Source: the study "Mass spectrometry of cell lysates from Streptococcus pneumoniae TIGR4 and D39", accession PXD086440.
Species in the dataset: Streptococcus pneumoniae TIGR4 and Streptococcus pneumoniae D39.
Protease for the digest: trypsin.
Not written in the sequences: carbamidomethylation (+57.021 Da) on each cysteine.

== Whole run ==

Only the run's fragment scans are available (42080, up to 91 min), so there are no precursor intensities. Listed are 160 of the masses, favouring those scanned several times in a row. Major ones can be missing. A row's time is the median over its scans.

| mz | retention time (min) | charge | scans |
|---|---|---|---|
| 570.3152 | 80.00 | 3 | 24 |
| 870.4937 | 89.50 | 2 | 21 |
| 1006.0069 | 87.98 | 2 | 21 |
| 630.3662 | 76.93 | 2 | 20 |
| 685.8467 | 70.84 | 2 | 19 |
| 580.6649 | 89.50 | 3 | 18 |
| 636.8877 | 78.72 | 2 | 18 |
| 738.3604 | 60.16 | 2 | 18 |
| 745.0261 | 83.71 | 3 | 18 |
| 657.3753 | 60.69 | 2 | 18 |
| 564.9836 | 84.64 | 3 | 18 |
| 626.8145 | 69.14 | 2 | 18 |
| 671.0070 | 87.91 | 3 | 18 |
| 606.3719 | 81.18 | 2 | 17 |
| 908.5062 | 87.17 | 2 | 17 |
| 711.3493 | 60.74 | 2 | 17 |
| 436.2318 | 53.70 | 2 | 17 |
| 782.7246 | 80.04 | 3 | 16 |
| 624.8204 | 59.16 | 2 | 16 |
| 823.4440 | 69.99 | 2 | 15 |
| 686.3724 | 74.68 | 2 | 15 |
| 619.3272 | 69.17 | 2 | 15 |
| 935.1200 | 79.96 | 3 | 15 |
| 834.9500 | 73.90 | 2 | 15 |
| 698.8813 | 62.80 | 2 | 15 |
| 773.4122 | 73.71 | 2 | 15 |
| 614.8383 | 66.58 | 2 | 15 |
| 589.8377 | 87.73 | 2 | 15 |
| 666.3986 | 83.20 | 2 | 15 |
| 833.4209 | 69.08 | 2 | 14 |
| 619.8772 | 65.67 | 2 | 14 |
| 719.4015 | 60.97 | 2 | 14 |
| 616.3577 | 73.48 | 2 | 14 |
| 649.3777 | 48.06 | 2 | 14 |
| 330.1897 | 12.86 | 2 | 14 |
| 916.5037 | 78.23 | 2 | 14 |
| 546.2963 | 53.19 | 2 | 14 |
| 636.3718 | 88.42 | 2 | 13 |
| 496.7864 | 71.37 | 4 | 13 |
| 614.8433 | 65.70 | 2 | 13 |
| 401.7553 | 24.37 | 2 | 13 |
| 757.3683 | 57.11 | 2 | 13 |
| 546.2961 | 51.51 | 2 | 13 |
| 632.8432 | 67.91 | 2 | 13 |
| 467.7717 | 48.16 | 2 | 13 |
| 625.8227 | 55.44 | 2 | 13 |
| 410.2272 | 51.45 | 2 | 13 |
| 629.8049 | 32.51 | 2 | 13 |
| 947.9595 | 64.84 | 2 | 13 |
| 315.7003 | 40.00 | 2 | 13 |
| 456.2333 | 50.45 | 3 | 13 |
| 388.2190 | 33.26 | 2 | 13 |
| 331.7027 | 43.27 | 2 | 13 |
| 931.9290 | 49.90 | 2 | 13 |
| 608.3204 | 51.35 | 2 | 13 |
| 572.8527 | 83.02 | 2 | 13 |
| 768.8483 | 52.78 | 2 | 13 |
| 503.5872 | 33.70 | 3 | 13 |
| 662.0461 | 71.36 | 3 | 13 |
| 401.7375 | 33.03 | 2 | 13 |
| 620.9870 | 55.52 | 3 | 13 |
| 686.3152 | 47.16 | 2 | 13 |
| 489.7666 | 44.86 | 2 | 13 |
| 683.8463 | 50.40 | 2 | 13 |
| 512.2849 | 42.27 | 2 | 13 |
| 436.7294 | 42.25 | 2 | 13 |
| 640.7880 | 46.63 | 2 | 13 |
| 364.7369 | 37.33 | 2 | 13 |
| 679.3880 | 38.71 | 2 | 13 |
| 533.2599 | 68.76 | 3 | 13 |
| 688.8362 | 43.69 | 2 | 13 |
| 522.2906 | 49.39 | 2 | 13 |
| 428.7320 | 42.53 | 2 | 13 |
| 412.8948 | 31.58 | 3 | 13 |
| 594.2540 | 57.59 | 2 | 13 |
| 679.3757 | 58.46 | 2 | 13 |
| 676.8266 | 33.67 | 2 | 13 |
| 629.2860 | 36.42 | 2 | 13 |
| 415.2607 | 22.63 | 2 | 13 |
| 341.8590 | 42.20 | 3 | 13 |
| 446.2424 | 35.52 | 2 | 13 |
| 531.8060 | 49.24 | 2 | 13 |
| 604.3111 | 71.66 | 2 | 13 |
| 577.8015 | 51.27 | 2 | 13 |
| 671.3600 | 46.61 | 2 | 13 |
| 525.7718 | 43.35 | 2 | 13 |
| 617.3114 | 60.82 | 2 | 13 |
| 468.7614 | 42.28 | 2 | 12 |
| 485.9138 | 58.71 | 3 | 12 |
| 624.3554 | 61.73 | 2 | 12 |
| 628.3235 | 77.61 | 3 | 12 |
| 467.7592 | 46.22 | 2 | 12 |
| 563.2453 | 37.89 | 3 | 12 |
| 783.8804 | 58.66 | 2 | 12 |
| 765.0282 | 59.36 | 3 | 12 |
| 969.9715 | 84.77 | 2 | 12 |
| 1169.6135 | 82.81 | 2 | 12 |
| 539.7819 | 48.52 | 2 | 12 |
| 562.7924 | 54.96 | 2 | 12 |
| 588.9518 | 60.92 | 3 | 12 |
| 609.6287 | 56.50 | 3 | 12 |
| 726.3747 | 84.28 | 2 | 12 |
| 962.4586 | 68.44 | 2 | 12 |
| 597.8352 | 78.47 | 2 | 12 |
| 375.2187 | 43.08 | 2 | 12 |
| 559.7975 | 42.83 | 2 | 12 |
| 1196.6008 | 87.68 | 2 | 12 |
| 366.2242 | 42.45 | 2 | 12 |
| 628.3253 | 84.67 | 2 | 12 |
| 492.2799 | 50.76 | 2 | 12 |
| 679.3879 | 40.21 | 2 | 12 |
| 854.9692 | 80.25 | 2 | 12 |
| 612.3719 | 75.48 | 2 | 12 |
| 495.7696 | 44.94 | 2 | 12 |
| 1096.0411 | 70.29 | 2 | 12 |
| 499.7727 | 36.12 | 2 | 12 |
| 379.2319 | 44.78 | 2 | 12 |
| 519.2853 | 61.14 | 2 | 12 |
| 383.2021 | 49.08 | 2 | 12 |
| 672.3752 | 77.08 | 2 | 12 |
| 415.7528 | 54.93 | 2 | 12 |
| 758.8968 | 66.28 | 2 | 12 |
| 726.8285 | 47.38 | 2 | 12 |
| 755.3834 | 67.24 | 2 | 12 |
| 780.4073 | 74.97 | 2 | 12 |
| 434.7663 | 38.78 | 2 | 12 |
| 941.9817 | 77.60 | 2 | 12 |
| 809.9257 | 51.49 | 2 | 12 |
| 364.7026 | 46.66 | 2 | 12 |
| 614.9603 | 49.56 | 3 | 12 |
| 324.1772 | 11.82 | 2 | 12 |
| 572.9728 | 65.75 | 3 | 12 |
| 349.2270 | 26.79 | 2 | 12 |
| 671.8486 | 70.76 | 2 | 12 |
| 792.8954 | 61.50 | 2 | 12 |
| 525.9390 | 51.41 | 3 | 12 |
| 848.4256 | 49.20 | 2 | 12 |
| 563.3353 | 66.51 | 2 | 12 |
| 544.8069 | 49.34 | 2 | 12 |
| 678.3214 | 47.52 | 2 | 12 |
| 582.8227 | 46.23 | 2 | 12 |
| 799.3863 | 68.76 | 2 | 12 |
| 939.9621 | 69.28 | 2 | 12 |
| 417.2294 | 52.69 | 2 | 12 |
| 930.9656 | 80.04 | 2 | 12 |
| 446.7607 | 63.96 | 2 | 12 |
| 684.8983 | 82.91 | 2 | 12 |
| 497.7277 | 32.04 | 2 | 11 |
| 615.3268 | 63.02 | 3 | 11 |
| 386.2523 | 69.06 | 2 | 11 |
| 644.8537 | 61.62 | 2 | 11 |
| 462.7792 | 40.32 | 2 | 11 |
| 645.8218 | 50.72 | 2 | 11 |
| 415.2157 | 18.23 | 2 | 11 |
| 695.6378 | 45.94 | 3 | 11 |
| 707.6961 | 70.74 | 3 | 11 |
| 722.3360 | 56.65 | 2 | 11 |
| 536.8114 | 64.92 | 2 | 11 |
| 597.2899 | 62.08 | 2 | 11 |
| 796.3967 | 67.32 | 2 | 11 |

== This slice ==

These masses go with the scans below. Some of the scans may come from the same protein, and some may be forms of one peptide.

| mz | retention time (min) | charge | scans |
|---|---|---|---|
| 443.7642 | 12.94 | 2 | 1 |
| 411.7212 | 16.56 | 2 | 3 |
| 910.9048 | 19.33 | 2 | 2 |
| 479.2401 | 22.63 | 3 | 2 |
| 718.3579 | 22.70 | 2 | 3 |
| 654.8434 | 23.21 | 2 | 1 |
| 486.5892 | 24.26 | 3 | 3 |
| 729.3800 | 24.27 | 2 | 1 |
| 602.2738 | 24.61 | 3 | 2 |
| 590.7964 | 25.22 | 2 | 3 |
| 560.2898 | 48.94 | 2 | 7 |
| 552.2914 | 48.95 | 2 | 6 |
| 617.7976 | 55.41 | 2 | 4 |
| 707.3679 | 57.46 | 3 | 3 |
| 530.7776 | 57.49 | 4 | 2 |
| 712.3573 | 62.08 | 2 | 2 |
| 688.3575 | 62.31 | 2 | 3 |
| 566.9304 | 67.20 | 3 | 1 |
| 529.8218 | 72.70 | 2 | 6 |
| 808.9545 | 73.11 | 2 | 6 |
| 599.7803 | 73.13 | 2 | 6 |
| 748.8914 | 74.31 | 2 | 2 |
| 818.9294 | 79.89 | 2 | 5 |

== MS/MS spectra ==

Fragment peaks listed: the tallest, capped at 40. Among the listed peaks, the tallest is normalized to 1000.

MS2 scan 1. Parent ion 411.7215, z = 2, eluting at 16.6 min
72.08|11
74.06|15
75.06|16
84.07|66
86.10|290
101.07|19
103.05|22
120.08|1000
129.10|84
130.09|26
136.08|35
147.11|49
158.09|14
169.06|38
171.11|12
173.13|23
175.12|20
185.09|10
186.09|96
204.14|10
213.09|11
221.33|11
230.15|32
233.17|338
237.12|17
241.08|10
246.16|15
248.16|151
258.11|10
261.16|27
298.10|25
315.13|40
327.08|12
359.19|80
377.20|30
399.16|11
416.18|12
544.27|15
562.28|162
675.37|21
Interpreted peaks:
m/z 147.11: y1 +K
m/z 248.16: y2 +T
m/z 377.20: y3 +E
m/z 562.28: y5 +GQ
m/z 675.37: y6 +L
m/z 261.16: b2 +FL
m/z 130.09: y1-NH3
m/z 230.15: y2-H2O
m/z 359.19: y3-H2O
m/z 544.27: y5-H2O
m/z 233.17: a2
m/z 158.09: internal-GQ-CO
m/z 171.11: internal-LG
m/z 186.09: internal-GQ
m/z 258.11: internal-QE
m/z 416.18: internal-GQET
m/z 74.06: imm(T)
m/z 86.10: imm(L/I)
m/z 101.07: imm(Q)
m/z 120.08: imm(F)
ID: FLGQETK, probability 98%

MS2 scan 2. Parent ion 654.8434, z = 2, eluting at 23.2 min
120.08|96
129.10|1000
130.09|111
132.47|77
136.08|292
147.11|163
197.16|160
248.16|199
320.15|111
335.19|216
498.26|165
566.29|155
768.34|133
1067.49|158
Interpreted peaks:
m/z 147.11: y1 +K
m/z 248.16: y2 +T
m/z 566.29: y5 +GNF
m/z 768.34: y7 +SD
m/z 1067.49: y10 +ALD
m/z 129.10: y1-H2O
m/z 130.09: y1-NH3
m/z 120.08: imm(F)
ID: KIALDSDGNFTK, probability 90%

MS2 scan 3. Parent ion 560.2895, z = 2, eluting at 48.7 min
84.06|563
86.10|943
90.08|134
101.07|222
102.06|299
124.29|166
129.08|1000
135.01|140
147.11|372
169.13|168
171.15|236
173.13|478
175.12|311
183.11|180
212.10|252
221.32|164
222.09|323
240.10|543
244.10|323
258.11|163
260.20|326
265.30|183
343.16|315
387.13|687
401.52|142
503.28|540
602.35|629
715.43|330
Interpreted peaks:
m/z 147.11: y1 +K
m/z 260.20: y2 +I
m/z 503.28: y4 +DQ
m/z 602.35: y5 +V
m/z 715.43: y6 +I
m/z 258.11: b2 +EQ
m/z 240.10: b2-H2O
m/z 387.13: b3-H2O
m/z 102.06: a1
m/z 343.16: internal-VDQ
m/z 86.10: imm(L/I)
m/z 101.07: imm(Q)
ID: EQM[Oxidation]IVDQIK, probability 99%

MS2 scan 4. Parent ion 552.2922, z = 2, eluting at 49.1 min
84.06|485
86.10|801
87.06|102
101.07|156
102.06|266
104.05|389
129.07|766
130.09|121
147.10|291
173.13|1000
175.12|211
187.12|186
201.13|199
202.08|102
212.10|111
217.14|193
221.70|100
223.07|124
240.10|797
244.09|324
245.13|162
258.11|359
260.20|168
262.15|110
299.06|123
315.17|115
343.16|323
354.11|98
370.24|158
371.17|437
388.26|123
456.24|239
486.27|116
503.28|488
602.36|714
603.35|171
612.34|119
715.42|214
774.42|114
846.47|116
Relative to scan 3, this peptide measures about 15.99 Da lighter. Shared peaks include scan 3's b2, y2, y4 and y5.
Interpreted peaks:
m/z 260.20: y2 +IK
m/z 388.26: y3 +Q
m/z 503.28: y4 +D
m/z 602.36: y5 +V
m/z 846.47: y7 +MI
m/z 258.11: b2 +EQ
m/z 130.09: y1-NH3
m/z 240.10: b2-H2O
m/z 102.06: a1
m/z 244.09: internal-DQ
m/z 343.16: internal-VDQ
m/z 86.10: imm(L/I)
m/z 101.07: imm(Q)
m/z 104.05: imm(M)
ID: EQMIVDQIK, probability 99%

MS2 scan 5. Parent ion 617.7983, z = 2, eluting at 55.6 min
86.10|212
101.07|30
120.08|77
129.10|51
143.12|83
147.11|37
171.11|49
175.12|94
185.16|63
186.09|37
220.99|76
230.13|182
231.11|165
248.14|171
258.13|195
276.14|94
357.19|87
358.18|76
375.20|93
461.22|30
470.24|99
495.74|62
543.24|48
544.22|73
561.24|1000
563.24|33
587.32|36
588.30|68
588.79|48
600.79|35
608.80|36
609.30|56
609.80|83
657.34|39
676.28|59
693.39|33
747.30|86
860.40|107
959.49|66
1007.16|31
Interpreted peaks:
m/z 175.12: y1 +R
m/z 561.24: y4 +PCE
m/z 676.28: y5 +D
m/z 747.30: y6 +A
m/z 860.40: y7 +I
m/z 276.14: b2 +QF
m/z 375.20: b3 +V
m/z 543.24: y4-H2O
m/z 544.22: y4-NH3
m/z 258.13: b2-H2O
m/z 357.19: b3-H2O
m/z 358.18: b3-NH3
m/z 101.07: a1
m/z 248.14: a2
m/z 608.80: parent-H2O^2
m/z 86.10: imm(L/I)
m/z 120.08: imm(F)
ID: QFVIADPCER, probability 99%

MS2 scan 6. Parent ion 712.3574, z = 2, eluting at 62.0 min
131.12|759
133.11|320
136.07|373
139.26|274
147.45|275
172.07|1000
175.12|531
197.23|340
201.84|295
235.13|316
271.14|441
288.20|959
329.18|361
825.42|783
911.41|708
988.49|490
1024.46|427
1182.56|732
Interpreted peaks:
m/z 175.12: y1 +R
m/z 288.20: y2 +L
m/z 911.41: y7
m/z 1182.56: y10 +SAL
m/z 329.18: b3 +IQS
m/z 136.07: imm(Y)
ID: IQSALSYEEDLR, probability 90%

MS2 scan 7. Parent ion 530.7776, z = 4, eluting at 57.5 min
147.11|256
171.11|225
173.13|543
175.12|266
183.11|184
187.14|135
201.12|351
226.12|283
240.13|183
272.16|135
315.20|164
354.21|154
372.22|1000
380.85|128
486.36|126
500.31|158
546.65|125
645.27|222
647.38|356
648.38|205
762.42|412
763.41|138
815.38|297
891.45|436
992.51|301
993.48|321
Interpreted peaks:
m/z 147.11: y1 +K
m/z 315.20: y3 +PA
m/z 372.22: y4 +G
m/z 500.31: y5 +K
m/z 647.38: y6 +F
m/z 762.42: y7 +D
m/z 891.45: y8 +E
m/z 992.51: y9 +T
m/z 201.12: b2 +VT
m/z 354.21: y4-H2O
m/z 183.11: b2-H2O
m/z 240.13: b3-H2O
m/z 173.13: a2
m/z 171.11: internal-GL
m/z 226.12: internal-GPA
ID: VTGLADKQSDLTEDFKGPAK, probability 90%

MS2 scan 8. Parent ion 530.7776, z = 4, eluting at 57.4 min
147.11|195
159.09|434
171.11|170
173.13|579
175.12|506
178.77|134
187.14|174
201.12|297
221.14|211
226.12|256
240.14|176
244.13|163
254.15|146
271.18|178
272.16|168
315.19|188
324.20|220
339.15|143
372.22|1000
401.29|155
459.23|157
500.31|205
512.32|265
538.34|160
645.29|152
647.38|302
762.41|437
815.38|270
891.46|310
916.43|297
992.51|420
The same precursor as scan 7 and at about the same time. Shared peaks include scan 7's b2, y1, y4, y5, y6, y7, y8 and y9.
Interpreted peaks:
m/z 147.11: y1 +K
m/z 372.22: y4 +GPA
m/z 500.31: y5 +K
m/z 647.38: y6 +F
m/z 324.20: y6^2
m/z 762.41: y7 +D
m/z 891.46: y8 +E
m/z 992.51: y9 +T
m/z 201.12: b2 +VT
m/z 240.14: b3-H2O
m/z 173.13: a2
m/z 226.12: internal-GPA
m/z 244.13: internal-DK
ID: VTGLADKQSDLTEDFKGPAK, probability 90%

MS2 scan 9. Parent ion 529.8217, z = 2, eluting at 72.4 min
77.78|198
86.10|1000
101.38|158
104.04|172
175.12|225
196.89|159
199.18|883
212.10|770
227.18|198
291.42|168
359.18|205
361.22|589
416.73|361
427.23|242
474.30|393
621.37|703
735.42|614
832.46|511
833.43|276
Interpreted peaks:
m/z 175.12: y1 +R
m/z 361.22: y3 +SV
m/z 474.30: y4 +I
m/z 621.37: y5 +F
m/z 735.42: y6 +N
m/z 832.46: y7 +P
m/z 416.73: y7^2
m/z 227.18: b2 +LL
m/z 199.18: a2
m/z 212.10: internal-PN
m/z 86.10: imm(L/I)
ID: LLPNFISVR, probability 99%

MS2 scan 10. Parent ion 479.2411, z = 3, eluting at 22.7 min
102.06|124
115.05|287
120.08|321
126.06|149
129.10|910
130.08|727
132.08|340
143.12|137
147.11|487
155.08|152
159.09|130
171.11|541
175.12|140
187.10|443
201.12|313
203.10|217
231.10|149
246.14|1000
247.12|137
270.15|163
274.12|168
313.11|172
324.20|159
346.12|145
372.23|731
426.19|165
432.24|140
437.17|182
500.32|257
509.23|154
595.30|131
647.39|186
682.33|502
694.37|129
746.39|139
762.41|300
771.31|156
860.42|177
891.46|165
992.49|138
Relative to scan 7, this peptide measures about 684.38 Da lighter. Recurring here: that scan's y1, y4, y5, y6, y7 and y8.
Interpreted peaks:
m/z 147.11: y1 +K
m/z 372.23: y4 +GPA
m/z 500.32: y5 +K
m/z 647.39: y6 +F
m/z 324.20: y6^2
m/z 762.41: y7 +D
m/z 891.46: y8 +E
m/z 201.12: y2-NH3
m/z 313.11: b3-H2O
m/z 426.19: b4-H2O
m/z 771.31: b7-H2O
m/z 346.12: internal-TED
m/z 102.06: imm(E)
m/z 120.08: imm(F)
ID: QSDLTEDFKGPAK, probability 99%

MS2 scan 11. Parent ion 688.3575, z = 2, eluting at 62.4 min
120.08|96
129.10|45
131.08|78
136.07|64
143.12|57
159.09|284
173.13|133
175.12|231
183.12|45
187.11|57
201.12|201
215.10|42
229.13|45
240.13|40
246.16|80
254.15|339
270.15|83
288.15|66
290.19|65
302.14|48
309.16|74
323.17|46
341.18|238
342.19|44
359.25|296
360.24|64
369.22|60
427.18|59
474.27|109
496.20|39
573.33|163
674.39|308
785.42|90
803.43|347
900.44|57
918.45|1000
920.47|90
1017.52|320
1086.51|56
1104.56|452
Interpreted peaks:
m/z 175.12: y1 +R
m/z 246.16: y2 +A
m/z 474.27: y4 +DL
m/z 573.33: y5 +V
m/z 674.39: y6 +T
m/z 803.43: y7 +E
m/z 918.45: y8 +D
m/z 1017.52: y9 +V
m/z 1104.56: y10 +S
m/z 229.13: y2-NH3
m/z 785.42: y7-H2O
m/z 900.44: y8-H2O
m/z 254.15: b3-H2O
m/z 341.18: b4-H2O
m/z 131.08: a2
m/z 173.13: internal-SL-CO
m/z 183.12: internal-SL-H2O
m/z 187.11: internal-SV
m/z 201.12: internal-SL
m/z 215.10: internal-VD
m/z 270.15: internal-SLS-H2O
m/z 288.15: internal-SLS
m/z 302.14: internal-SVD
ID: ASLSVDETVDLAR, probability 99%

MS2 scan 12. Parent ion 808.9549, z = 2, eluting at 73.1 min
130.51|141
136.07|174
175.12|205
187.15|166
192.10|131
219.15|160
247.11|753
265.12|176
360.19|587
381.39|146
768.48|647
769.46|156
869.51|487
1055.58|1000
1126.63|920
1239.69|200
Interpreted peaks:
m/z 175.12: y1 +R
m/z 768.48: y8
m/z 869.51: y9 +T
m/z 1055.58: y11 +GE
m/z 1126.63: y12 +A
m/z 1239.69: y13 +L
m/z 265.12: b2 +YT
m/z 247.11: b2-H2O
m/z 360.19: b3-H2O
m/z 136.07: imm(Y)
ID: YTLLAGETPAVAAAIR, probability 90%

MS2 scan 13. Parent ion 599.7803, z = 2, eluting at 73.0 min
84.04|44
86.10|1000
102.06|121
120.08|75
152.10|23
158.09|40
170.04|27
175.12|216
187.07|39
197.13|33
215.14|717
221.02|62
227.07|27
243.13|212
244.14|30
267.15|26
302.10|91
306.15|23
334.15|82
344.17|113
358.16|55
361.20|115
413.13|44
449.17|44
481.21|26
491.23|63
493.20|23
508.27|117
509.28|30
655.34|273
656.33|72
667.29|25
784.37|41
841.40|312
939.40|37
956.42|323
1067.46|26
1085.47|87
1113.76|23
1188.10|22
Interpreted peaks:
m/z 175.12: y1 +R
m/z 361.20: y2 +W
m/z 508.27: y3 +F
m/z 655.34: y4 +F
m/z 784.37: y5 +E
m/z 841.40: y6 +G
m/z 956.42: y7 +D
m/z 1085.47: y8 +E
m/z 243.13: b2 +LE
m/z 358.16: b3 +D
m/z 158.09: y1-NH3
m/z 344.17: y2-NH3
m/z 491.23: y3-NH3
m/z 939.40: y7-NH3
m/z 1067.46: y8-H2O
m/z 215.14: a2
m/z 187.07: internal-GE
m/z 302.10: internal-EDG
m/z 449.17: internal-DGEF
m/z 84.04: imm(E-H2O)
m/z 86.10: imm(L/I)
m/z 102.06: imm(E)
m/z 120.08: imm(F)
ID: LEDGEFFWR, probability 99%

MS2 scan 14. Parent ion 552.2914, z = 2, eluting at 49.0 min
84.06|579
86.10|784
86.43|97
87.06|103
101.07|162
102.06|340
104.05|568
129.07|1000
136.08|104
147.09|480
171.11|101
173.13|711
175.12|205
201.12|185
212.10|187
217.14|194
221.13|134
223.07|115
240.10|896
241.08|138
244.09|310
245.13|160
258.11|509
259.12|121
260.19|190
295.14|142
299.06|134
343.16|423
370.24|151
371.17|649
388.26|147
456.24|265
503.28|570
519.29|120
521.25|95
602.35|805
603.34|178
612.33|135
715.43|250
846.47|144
The same precursor as scan 4 and at about the same time. Shared peaks include scan 4's b2, y2, y3, y4, y5 and y7.
Interpreted peaks:
m/z 260.19: y2 +IK
m/z 388.26: y3 +Q
m/z 503.28: y4 +D
m/z 602.35: y5 +V
m/z 715.43: y6 +I
m/z 846.47: y7 +M
m/z 258.11: b2 +EQ
m/z 240.10: b2-H2O
m/z 241.08: b2-NH3
m/z 102.06: a1
m/z 217.14: internal-MI-CO
m/z 244.09: internal-DQ
m/z 245.13: internal-MI
m/z 86.10: imm(L/I)
m/z 101.07: imm(Q)
m/z 104.05: imm(M)
ID: EQMIVDQIK, probability 99%

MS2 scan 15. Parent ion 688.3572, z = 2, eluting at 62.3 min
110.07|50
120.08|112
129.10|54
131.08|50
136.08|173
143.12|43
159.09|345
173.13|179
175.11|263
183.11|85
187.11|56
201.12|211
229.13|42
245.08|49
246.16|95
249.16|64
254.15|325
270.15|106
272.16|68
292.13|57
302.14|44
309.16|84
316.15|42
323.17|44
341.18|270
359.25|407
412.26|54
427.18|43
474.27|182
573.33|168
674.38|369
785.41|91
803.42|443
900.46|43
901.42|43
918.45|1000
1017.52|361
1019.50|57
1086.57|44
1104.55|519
Same precursor as scan 11 and at about the same time. Shared peaks include that scan's y2, y4, y5, y6, y7, y8, y9 and y10.
Interpreted peaks:
m/z 246.16: y2 +AR
m/z 359.25: y3 +L
m/z 474.27: y4 +D
m/z 573.33: y5 +V
m/z 674.38: y6 +T
m/z 803.42: y7 +E
m/z 918.45: y8 +D
m/z 1017.52: y9 +V
m/z 1104.55: y10 +S
m/z 272.16: b3 +ASL
m/z 229.13: y2-NH3
m/z 785.41: y7-H2O
m/z 901.42: y8-NH3
m/z 254.15: b3-H2O
m/z 341.18: b4-H2O
m/z 131.08: a2
m/z 173.13: internal-SL-CO
m/z 183.11: internal-SL-H2O
m/z 187.11: internal-SV
m/z 201.12: internal-SL
m/z 245.08: internal-DE
m/z 316.15: internal-TVD
ID: ASLSVDETVDLAR, probability 99%

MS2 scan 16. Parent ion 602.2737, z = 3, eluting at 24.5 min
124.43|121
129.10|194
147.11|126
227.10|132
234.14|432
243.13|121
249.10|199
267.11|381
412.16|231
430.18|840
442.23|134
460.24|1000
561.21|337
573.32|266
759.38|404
Interpreted peaks:
m/z 147.11: y1 +K
m/z 234.14: y2 +S
m/z 460.24: y4 +PE
m/z 573.32: y5 +L
m/z 759.38: y7 +GE
m/z 267.11: b2 +EH
m/z 430.18: b3 +Y
m/z 561.21: b4 +M
m/z 129.10: y1-H2O
m/z 442.23: y4-H2O
m/z 249.10: b2-H2O
m/z 412.16: b3-H2O
m/z 243.13: internal-EL
ID: EHYMPTSAEGELPESK, probability 99%

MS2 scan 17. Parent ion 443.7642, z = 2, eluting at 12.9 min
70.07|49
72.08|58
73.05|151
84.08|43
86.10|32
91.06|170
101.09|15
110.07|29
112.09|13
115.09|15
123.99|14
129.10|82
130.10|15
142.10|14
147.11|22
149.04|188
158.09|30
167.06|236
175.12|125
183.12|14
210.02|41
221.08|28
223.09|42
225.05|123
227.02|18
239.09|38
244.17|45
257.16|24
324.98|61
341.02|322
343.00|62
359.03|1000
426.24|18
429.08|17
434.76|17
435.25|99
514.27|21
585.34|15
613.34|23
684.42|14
Interpreted peaks:
m/z 175.12: y1 +R
m/z 514.27: b5
m/z 613.34: b6 +V
m/z 158.09: y1-NH3
m/z 257.16: y2-NH3
m/z 434.76: parent-H2O^2
m/z 435.25: parent-NH3^2
m/z 72.08: imm(V)
m/z 112.09: imm(R-NH3)
ID: RATQGVVR, probability 90%

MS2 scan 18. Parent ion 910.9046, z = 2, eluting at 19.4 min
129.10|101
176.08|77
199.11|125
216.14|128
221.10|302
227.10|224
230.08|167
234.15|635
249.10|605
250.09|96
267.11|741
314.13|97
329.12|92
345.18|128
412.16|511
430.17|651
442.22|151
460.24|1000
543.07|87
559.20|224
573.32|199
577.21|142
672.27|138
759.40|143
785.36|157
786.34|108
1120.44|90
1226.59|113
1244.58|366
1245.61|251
Relative to scan 16, this peptide measures about 16.00 Da heavier. Recurring here: that scan's b2, b3, y2, y4 and y5. Moved by the same mass: that scan's b4 to 577.21.
Interpreted peaks:
m/z 234.15: y2 +SK
m/z 460.24: y4 +PE
m/z 573.32: y5 +L
m/z 267.11: b2 +EH
m/z 430.17: b3 +Y
m/z 577.21: b4 +M[Oxidation]
m/z 129.10: y1-H2O
m/z 216.14: y2-H2O
m/z 345.18: y3-H2O
m/z 442.22: y4-H2O
m/z 1226.59: y12-H2O
m/z 249.10: b2-H2O
m/z 412.16: b3-H2O
m/z 559.20: b4-H2O
m/z 672.27: b12-H2O^2
m/z 199.11: internal-PT
m/z 227.10: internal-PE
ID: EHYM[Oxidation]PTSAEGELPESK, probability 90%

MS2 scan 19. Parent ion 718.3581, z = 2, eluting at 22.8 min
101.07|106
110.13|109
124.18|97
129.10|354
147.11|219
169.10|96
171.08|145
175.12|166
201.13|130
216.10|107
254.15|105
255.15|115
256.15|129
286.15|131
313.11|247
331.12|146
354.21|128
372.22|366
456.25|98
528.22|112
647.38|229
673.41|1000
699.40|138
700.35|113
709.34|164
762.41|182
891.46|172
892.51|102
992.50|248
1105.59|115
The same neutral mass as scan 10, in a different charge state and at about the same time. The peaks in common include that scan's y1, y4, y6, y7 and y8.
Interpreted peaks:
m/z 147.11: y1 +K
m/z 372.22: y4 +GPA
m/z 647.38: y6 +FK
m/z 762.41: y7 +D
m/z 891.46: y8 +E
m/z 992.50: y9 +T
m/z 1105.59: y10 +L
m/z 216.10: b2 +QS
m/z 331.12: b3 +D
m/z 129.10: y1-H2O
m/z 201.13: y2-NH3
m/z 313.11: b3-H2O
m/z 528.22: b5-NH3
m/z 101.07: a1
m/z 709.34: parent-H2O^2
m/z 169.10: internal-PA
ID: QSDLTEDFKGPAK, probability 99%

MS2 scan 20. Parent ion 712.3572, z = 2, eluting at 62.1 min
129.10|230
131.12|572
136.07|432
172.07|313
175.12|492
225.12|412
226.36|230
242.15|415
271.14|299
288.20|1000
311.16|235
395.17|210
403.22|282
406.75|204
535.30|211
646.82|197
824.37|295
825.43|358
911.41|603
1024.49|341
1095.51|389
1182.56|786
Same precursor as scan 6 and at about the same time. The peaks in common include scan 6's y1, y2, y7 and y10.
Interpreted peaks:
m/z 175.12: y1 +R
m/z 288.20: y2 +L
m/z 403.22: y3 +D
m/z 824.37: y6 +YEE
m/z 911.41: y7 +S
m/z 1024.49: y8 +L
m/z 1182.56: y10 +SA
m/z 242.15: b2 +IQ
m/z 225.12: b2-NH3
m/z 136.07: imm(Y)
ID: IQSALSYEEDLR, probability 99%

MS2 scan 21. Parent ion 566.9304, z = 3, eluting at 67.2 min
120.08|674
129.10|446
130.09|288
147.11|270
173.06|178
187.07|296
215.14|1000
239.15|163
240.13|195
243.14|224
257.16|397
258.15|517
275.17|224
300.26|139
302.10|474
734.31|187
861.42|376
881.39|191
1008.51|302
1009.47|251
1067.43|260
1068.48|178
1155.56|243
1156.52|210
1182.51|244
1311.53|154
Against scan 13, the neutral mass is about 500.22 Da heavier. The peaks in common include that scan's b2. Shifted by that mass: scan 13's y2 to 861.42 (y6 here), y3 to 1008.51 (y7 here), y4 to 1155.56 (y8 here).
Interpreted peaks:
m/z 147.11: y1 +K
m/z 275.17: y2 +Q
m/z 861.42: y6
m/z 1008.51: y7 +F
m/z 1155.56: y8 +F
m/z 243.14: b2 +LE
m/z 129.10: y1-H2O
m/z 130.09: y1-NH3
m/z 257.16: y2-H2O
m/z 258.15: y2-NH3
m/z 215.14: a2
m/z 173.06: internal-DG
m/z 187.07: internal-GE
m/z 302.10: internal-EDG
m/z 120.08: imm(F)
ID: LEDGEFFWREDQK, probability 99%

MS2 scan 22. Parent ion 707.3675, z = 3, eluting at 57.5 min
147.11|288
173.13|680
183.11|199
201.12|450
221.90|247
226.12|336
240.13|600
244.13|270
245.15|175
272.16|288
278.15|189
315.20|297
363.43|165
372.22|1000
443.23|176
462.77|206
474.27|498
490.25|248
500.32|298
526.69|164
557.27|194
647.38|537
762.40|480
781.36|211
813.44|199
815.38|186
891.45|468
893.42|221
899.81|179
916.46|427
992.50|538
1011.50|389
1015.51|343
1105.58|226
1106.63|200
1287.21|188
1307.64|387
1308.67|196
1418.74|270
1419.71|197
Same neutral mass as scan 7, at another charge and at about the same time. Shared peaks include scan 7's b2, y1, y3, y4, y5, y6, y8 and y9.
Interpreted peaks:
m/z 147.11: y1 +K
m/z 315.20: y3 +PA
m/z 372.22: y4 +G
m/z 500.32: y5 +K
m/z 647.38: y6 +F
m/z 891.45: y8 +ED
m/z 992.50: y9 +T
m/z 1105.58: y10 +L
m/z 1307.64: y12 +SD
m/z 201.12: b2 +VT
m/z 813.44: b8
m/z 1015.51: b10 +SD
m/z 183.11: b2-H2O
m/z 240.13: b3-H2O
m/z 173.13: a2
m/z 226.12: internal-GPA
m/z 244.13: internal-DK
m/z 272.16: internal-TGL
m/z 443.23: internal-ADKQ
ID: VTGLADKQSDLTEDFKGPAK, probability 99%

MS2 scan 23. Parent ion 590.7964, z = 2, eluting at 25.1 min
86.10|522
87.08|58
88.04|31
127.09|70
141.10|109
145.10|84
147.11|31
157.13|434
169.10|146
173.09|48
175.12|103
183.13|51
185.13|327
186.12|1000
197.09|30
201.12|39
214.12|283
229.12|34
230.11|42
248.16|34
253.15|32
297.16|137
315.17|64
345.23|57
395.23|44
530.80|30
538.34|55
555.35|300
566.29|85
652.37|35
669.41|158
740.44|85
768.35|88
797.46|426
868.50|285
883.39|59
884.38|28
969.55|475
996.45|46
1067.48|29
Relative to scan 2, this peptide measures about 128.09 Da lighter. Shared peaks include that scan's y1, y2, y5, y7 and y10.
Interpreted peaks:
m/z 147.11: y1 +K
m/z 248.16: y2 +T
m/z 395.23: y3 +F
m/z 566.29: y5 +GN
m/z 768.35: y7 +SD
m/z 883.39: y8 +D
m/z 996.45: y9 +L
m/z 1067.48: y10 +A
m/z 185.13: b2 +IA
m/z 157.13: a2
m/z 86.10: imm(L/I)
m/z 88.04: imm(D)
ID: IALDSDGNFTK, probability 99%

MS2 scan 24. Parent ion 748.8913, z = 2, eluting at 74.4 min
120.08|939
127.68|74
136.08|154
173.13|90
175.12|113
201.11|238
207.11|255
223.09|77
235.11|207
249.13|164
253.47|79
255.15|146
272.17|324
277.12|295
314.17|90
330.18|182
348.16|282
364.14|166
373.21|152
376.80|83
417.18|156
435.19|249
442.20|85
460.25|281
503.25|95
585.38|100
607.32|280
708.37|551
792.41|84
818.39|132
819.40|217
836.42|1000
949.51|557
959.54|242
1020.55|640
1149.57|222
Interpreted peaks:
m/z 175.12: y1 +R
m/z 272.17: y2 +P
m/z 373.21: y3 +T
m/z 460.25: y4 +S
m/z 607.32: y5 +F
m/z 708.37: y6 +T
m/z 836.42: y7 +Q
m/z 949.51: y8 +I
m/z 1020.55: y9 +A
m/z 1149.57: y10 +E
m/z 255.15: y2-NH3
m/z 818.39: y7-H2O
m/z 819.40: y7-NH3
m/z 330.18: b3-H2O
m/z 173.13: a2
m/z 207.11: internal-SF-CO
m/z 235.11: internal-SF
m/z 277.12: internal-FE
m/z 348.16: internal-FEA
m/z 435.19: internal-SFEA
m/z 120.08: imm(F)
ID: LSFEAIQTFSTPR, probability 99%

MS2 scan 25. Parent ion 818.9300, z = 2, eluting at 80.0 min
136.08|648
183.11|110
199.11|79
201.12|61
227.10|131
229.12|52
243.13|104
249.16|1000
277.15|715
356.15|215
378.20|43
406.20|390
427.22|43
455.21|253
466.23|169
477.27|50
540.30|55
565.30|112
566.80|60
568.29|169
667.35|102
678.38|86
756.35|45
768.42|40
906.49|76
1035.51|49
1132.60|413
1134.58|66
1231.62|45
Interpreted peaks:
m/z 466.23: y4
m/z 565.30: y5 +V
m/z 678.38: y6 +L
m/z 906.49: y8 +EV
m/z 1132.60: y10 +PE
m/z 566.80: y10^2
m/z 277.15: b2 +YL
m/z 406.20: b3 +E
m/z 249.16: a2
m/z 378.20: a3
m/z 183.11: internal-VT-H2O
m/z 199.11: internal-PE-CO
m/z 201.12: internal-VT
m/z 227.10: internal-PE
m/z 229.12: internal-EV
m/z 243.13: internal-LE
m/z 356.15: internal-PEE
m/z 455.21: internal-EVPE
m/z 568.29: internal-PEEVL
m/z 136.08: imm(Y)
ID: YLEVPEEVLVTSMK, probability 99%

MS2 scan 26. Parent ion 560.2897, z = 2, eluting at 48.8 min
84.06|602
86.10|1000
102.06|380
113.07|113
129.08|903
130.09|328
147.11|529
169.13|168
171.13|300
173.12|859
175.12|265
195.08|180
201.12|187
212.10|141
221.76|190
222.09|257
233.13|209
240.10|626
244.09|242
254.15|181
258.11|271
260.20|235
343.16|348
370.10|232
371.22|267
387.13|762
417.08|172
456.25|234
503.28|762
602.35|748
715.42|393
The same precursor as scan 3 and at about the same time. Recurring here: that scan's b2, y1, y2, y4, y5 and y6.
Interpreted peaks:
m/z 147.11: y1 +K
m/z 260.20: y2 +I
m/z 503.28: y4 +DQ
m/z 602.35: y5 +V
m/z 715.42: y6 +I
m/z 258.11: b2 +EQ
m/z 130.09: y1-NH3
m/z 371.22: y3-NH3
m/z 240.10: b2-H2O
m/z 387.13: b3-H2O
m/z 102.06: a1
m/z 244.09: internal-DQ
m/z 343.16: internal-VDQ
m/z 456.25: internal-IVDQ
m/z 86.10: imm(L/I)
ID: EQM[Oxidation]IVDQIK, probability 99%

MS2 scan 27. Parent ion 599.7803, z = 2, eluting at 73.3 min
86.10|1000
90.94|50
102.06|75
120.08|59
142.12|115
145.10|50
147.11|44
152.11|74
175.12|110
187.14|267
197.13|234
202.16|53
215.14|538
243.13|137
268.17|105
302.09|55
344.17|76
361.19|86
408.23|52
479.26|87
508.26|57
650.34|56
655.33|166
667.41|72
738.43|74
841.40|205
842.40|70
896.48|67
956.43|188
Same precursor as scan 13 and at about the same time. Shared peaks include that scan's b2, y1, y2, y3, y4, y6 and y7.
Interpreted peaks:
m/z 175.12: y1 +R
m/z 361.19: y2 +W
m/z 508.26: y3 +F
m/z 655.33: y4 +F
m/z 841.40: y6 +GE
m/z 956.43: y7 +D
m/z 243.13: b2 +LE
m/z 344.17: y2-NH3
m/z 215.14: a2
m/z 302.09: internal-EDG
m/z 86.10: imm(L/I)
m/z 102.06: imm(E)
m/z 120.08: imm(F)
ID: LEDGEFFWR, probability 99%

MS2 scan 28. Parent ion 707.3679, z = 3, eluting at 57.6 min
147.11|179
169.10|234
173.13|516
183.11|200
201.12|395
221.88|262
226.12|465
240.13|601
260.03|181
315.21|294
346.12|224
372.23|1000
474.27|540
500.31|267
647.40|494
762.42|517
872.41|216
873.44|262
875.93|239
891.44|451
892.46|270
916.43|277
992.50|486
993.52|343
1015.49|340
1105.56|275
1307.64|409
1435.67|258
The same neutral mass as scan 7, at another charge and at about the same time. Recurring here: scan 7's b2, y1, y3, y4, y5, y6, y7 and y9.
Interpreted peaks:
m/z 147.11: y1 +K
m/z 315.21: y3 +PA
m/z 372.23: y4 +G
m/z 500.31: y5 +K
m/z 647.40: y6 +F
m/z 762.42: y7 +D
m/z 992.50: y9 +TE
m/z 1307.64: y12 +SDL
m/z 201.12: b2 +VT
m/z 1015.49: b10
m/z 873.44: y8-H2O
m/z 183.11: b2-H2O
m/z 240.13: b3-H2O
m/z 173.13: a2
m/z 169.10: internal-PA
m/z 226.12: internal-GPA
m/z 346.12: internal-TED
ID: VTGLADKQSDLTEDFKGPAK, probability 99%

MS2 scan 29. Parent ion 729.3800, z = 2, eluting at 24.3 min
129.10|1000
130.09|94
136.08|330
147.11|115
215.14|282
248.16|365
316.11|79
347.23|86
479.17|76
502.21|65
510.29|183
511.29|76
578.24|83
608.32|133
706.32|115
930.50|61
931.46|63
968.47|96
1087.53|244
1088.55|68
Interpreted peaks:
m/z 147.11: y1 +K
m/z 248.16: y2 +T
m/z 347.23: y3 +V
m/z 510.29: y4 +Y
m/z 1087.53: y9
m/z 608.32: y10^2 +K
m/z 129.10: y1-H2O
m/z 130.09: y1-NH3
m/z 931.46: b8-NH3
m/z 215.14: a2
m/z 136.08: imm(Y)
ID: EIKGEEYVYVTK, probability 99%

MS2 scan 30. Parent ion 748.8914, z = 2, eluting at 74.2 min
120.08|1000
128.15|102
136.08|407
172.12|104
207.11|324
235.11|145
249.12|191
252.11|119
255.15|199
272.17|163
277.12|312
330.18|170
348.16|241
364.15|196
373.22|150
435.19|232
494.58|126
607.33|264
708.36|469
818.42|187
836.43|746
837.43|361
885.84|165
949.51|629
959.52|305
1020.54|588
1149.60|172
The same precursor as scan 24 and at about the same time. Shared peaks include that scan's y2, y3, y5, y6, y7, y8, y9 and y10.
Interpreted peaks:
m/z 272.17: y2 +PR
m/z 373.22: y3 +T
m/z 607.33: y5 +FS
m/z 708.36: y6 +T
m/z 836.43: y7 +Q
m/z 949.51: y8 +I
m/z 1020.54: y9 +A
m/z 1149.60: y10 +E
m/z 255.15: y2-NH3
m/z 818.42: y7-H2O
m/z 330.18: b3-H2O
m/z 207.11: internal-SF-CO
m/z 235.11: internal-SF
m/z 277.12: internal-FE
m/z 348.16: internal-FEA
m/z 364.15: internal-SFE
m/z 435.19: internal-SFEA
m/z 120.08: imm(F)
ID: LSFEAIQTFSTPR, probability 99%

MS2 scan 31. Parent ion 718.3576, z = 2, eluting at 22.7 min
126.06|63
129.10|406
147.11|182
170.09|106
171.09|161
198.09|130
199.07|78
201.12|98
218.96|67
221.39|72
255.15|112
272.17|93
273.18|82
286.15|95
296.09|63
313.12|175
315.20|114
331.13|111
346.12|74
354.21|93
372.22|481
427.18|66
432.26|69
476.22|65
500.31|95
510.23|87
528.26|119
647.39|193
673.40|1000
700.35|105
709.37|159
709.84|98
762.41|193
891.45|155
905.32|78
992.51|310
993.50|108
The same neutral mass as scan 10, in a different charge state and at about the same time. Recurring here: scan 10's y1, y4, y5, y6, y7 and y8.
Interpreted peaks:
m/z 147.11: y1 +K
m/z 315.20: y3 +PA
m/z 372.22: y4 +G
m/z 500.31: y5 +K
m/z 647.39: y6 +F
m/z 762.41: y7 +D
m/z 891.45: y8 +E
m/z 992.51: y9 +T
m/z 331.13: b3 +QSD
m/z 129.10: y1-H2O
m/z 201.12: y2-NH3
m/z 198.09: b2-H2O
m/z 199.07: b2-NH3
m/z 313.12: b3-H2O
m/z 427.18: b4-NH3
m/z 709.84: parent-NH3^2
m/z 346.12: internal-TED
ID: QSDLTEDFKGPAK, probability 99%

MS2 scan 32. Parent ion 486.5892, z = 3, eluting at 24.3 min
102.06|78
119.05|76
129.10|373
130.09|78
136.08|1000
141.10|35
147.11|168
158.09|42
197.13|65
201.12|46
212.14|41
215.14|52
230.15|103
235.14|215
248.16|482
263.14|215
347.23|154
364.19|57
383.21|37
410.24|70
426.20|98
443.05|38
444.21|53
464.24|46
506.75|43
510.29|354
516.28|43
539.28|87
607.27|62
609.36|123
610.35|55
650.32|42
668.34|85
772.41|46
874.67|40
Same neutral mass as scan 29, at another charge and at about the same time. The peaks in common include that scan's y1, y2, y3 and y4.
Interpreted peaks:
m/z 147.11: y1 +K
m/z 248.16: y2 +T
m/z 347.23: y3 +V
m/z 510.29: y4 +Y
m/z 609.36: y5 +V
m/z 772.41: y6 +Y
m/z 129.10: y1-H2O
m/z 130.09: y1-NH3
m/z 230.15: y2-H2O
m/z 506.75: y8-H2O^2
m/z 410.24: b4-H2O
m/z 539.28: b5-H2O
m/z 102.06: a1
m/z 215.14: a2
m/z 201.12: internal-VT
m/z 235.14: internal-YV-CO
m/z 263.14: internal-YV
m/z 136.08: imm(Y)
ID: EIKGEEYVYVTK, probability 99%

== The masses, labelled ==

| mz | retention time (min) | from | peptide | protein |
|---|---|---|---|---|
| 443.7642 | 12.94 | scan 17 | RATQGVVR | glyS |
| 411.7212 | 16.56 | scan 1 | FLGQETK | a variant or close relative of glyS |
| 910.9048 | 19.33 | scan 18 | EHYM[Oxidation]PTSAEGELPESK | glyS |
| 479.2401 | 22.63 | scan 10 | QSDLTEDFKGPAK | glyS |
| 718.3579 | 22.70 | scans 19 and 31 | QSDLTEDFKGPAK | glyS |
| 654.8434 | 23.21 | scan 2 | KIALDSDGNFTK | glyS |
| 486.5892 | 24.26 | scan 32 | EIKGEEYVYVTK | glyS |
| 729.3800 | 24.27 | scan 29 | EIKGEEYVYVTK | glyS |
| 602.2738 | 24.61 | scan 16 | EHYMPTSAEGELPESK | glyS |
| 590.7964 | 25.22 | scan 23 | IALDSDGNFTK | glyS |
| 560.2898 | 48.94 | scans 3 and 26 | EQM[Oxidation]IVDQIK | glyS |
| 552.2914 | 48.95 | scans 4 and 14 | EQMIVDQIK | glyS |
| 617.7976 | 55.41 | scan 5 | QFVIADPCER | glyS |
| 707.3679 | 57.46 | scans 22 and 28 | VTGLADKQSDLTEDFKGPAK | a variant or close relative of glyS |
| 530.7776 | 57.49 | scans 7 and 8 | VTGLADKQSDLTEDFKGPAK | a variant or close relative of glyS |
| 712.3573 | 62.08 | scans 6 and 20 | IQSALSYEEDLR | glyS |
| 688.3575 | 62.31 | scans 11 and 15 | ASLSVDETVDLAR | a variant or close relative of glyS |
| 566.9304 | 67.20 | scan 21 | LEDGEFFWREDQK | glyS |
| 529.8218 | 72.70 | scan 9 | LLPNFISVR | glyS |
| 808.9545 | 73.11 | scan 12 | YTLLAGETPAVAAAIR | glyS |
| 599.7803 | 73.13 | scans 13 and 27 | LEDGEFFWR | glyS |
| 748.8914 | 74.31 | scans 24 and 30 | LSFEAIQTFSTPR | glyS |
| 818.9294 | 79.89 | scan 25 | YLEVPEEVLVTSMK | glyS |

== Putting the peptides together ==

- Scans 1, 2, 3, 4, 5, 6, 7, 8, 9, 10, 11, 12, 13, 14, 15, 16, 17, 18, 19, 20, 21, 22, 23, 24, 25, 26, 27, 28, 29, 30, 31 and 32: 18 peptides of Glycine--tRNA ligase beta subunit (glyS, Q04JM8) or of its close relatives.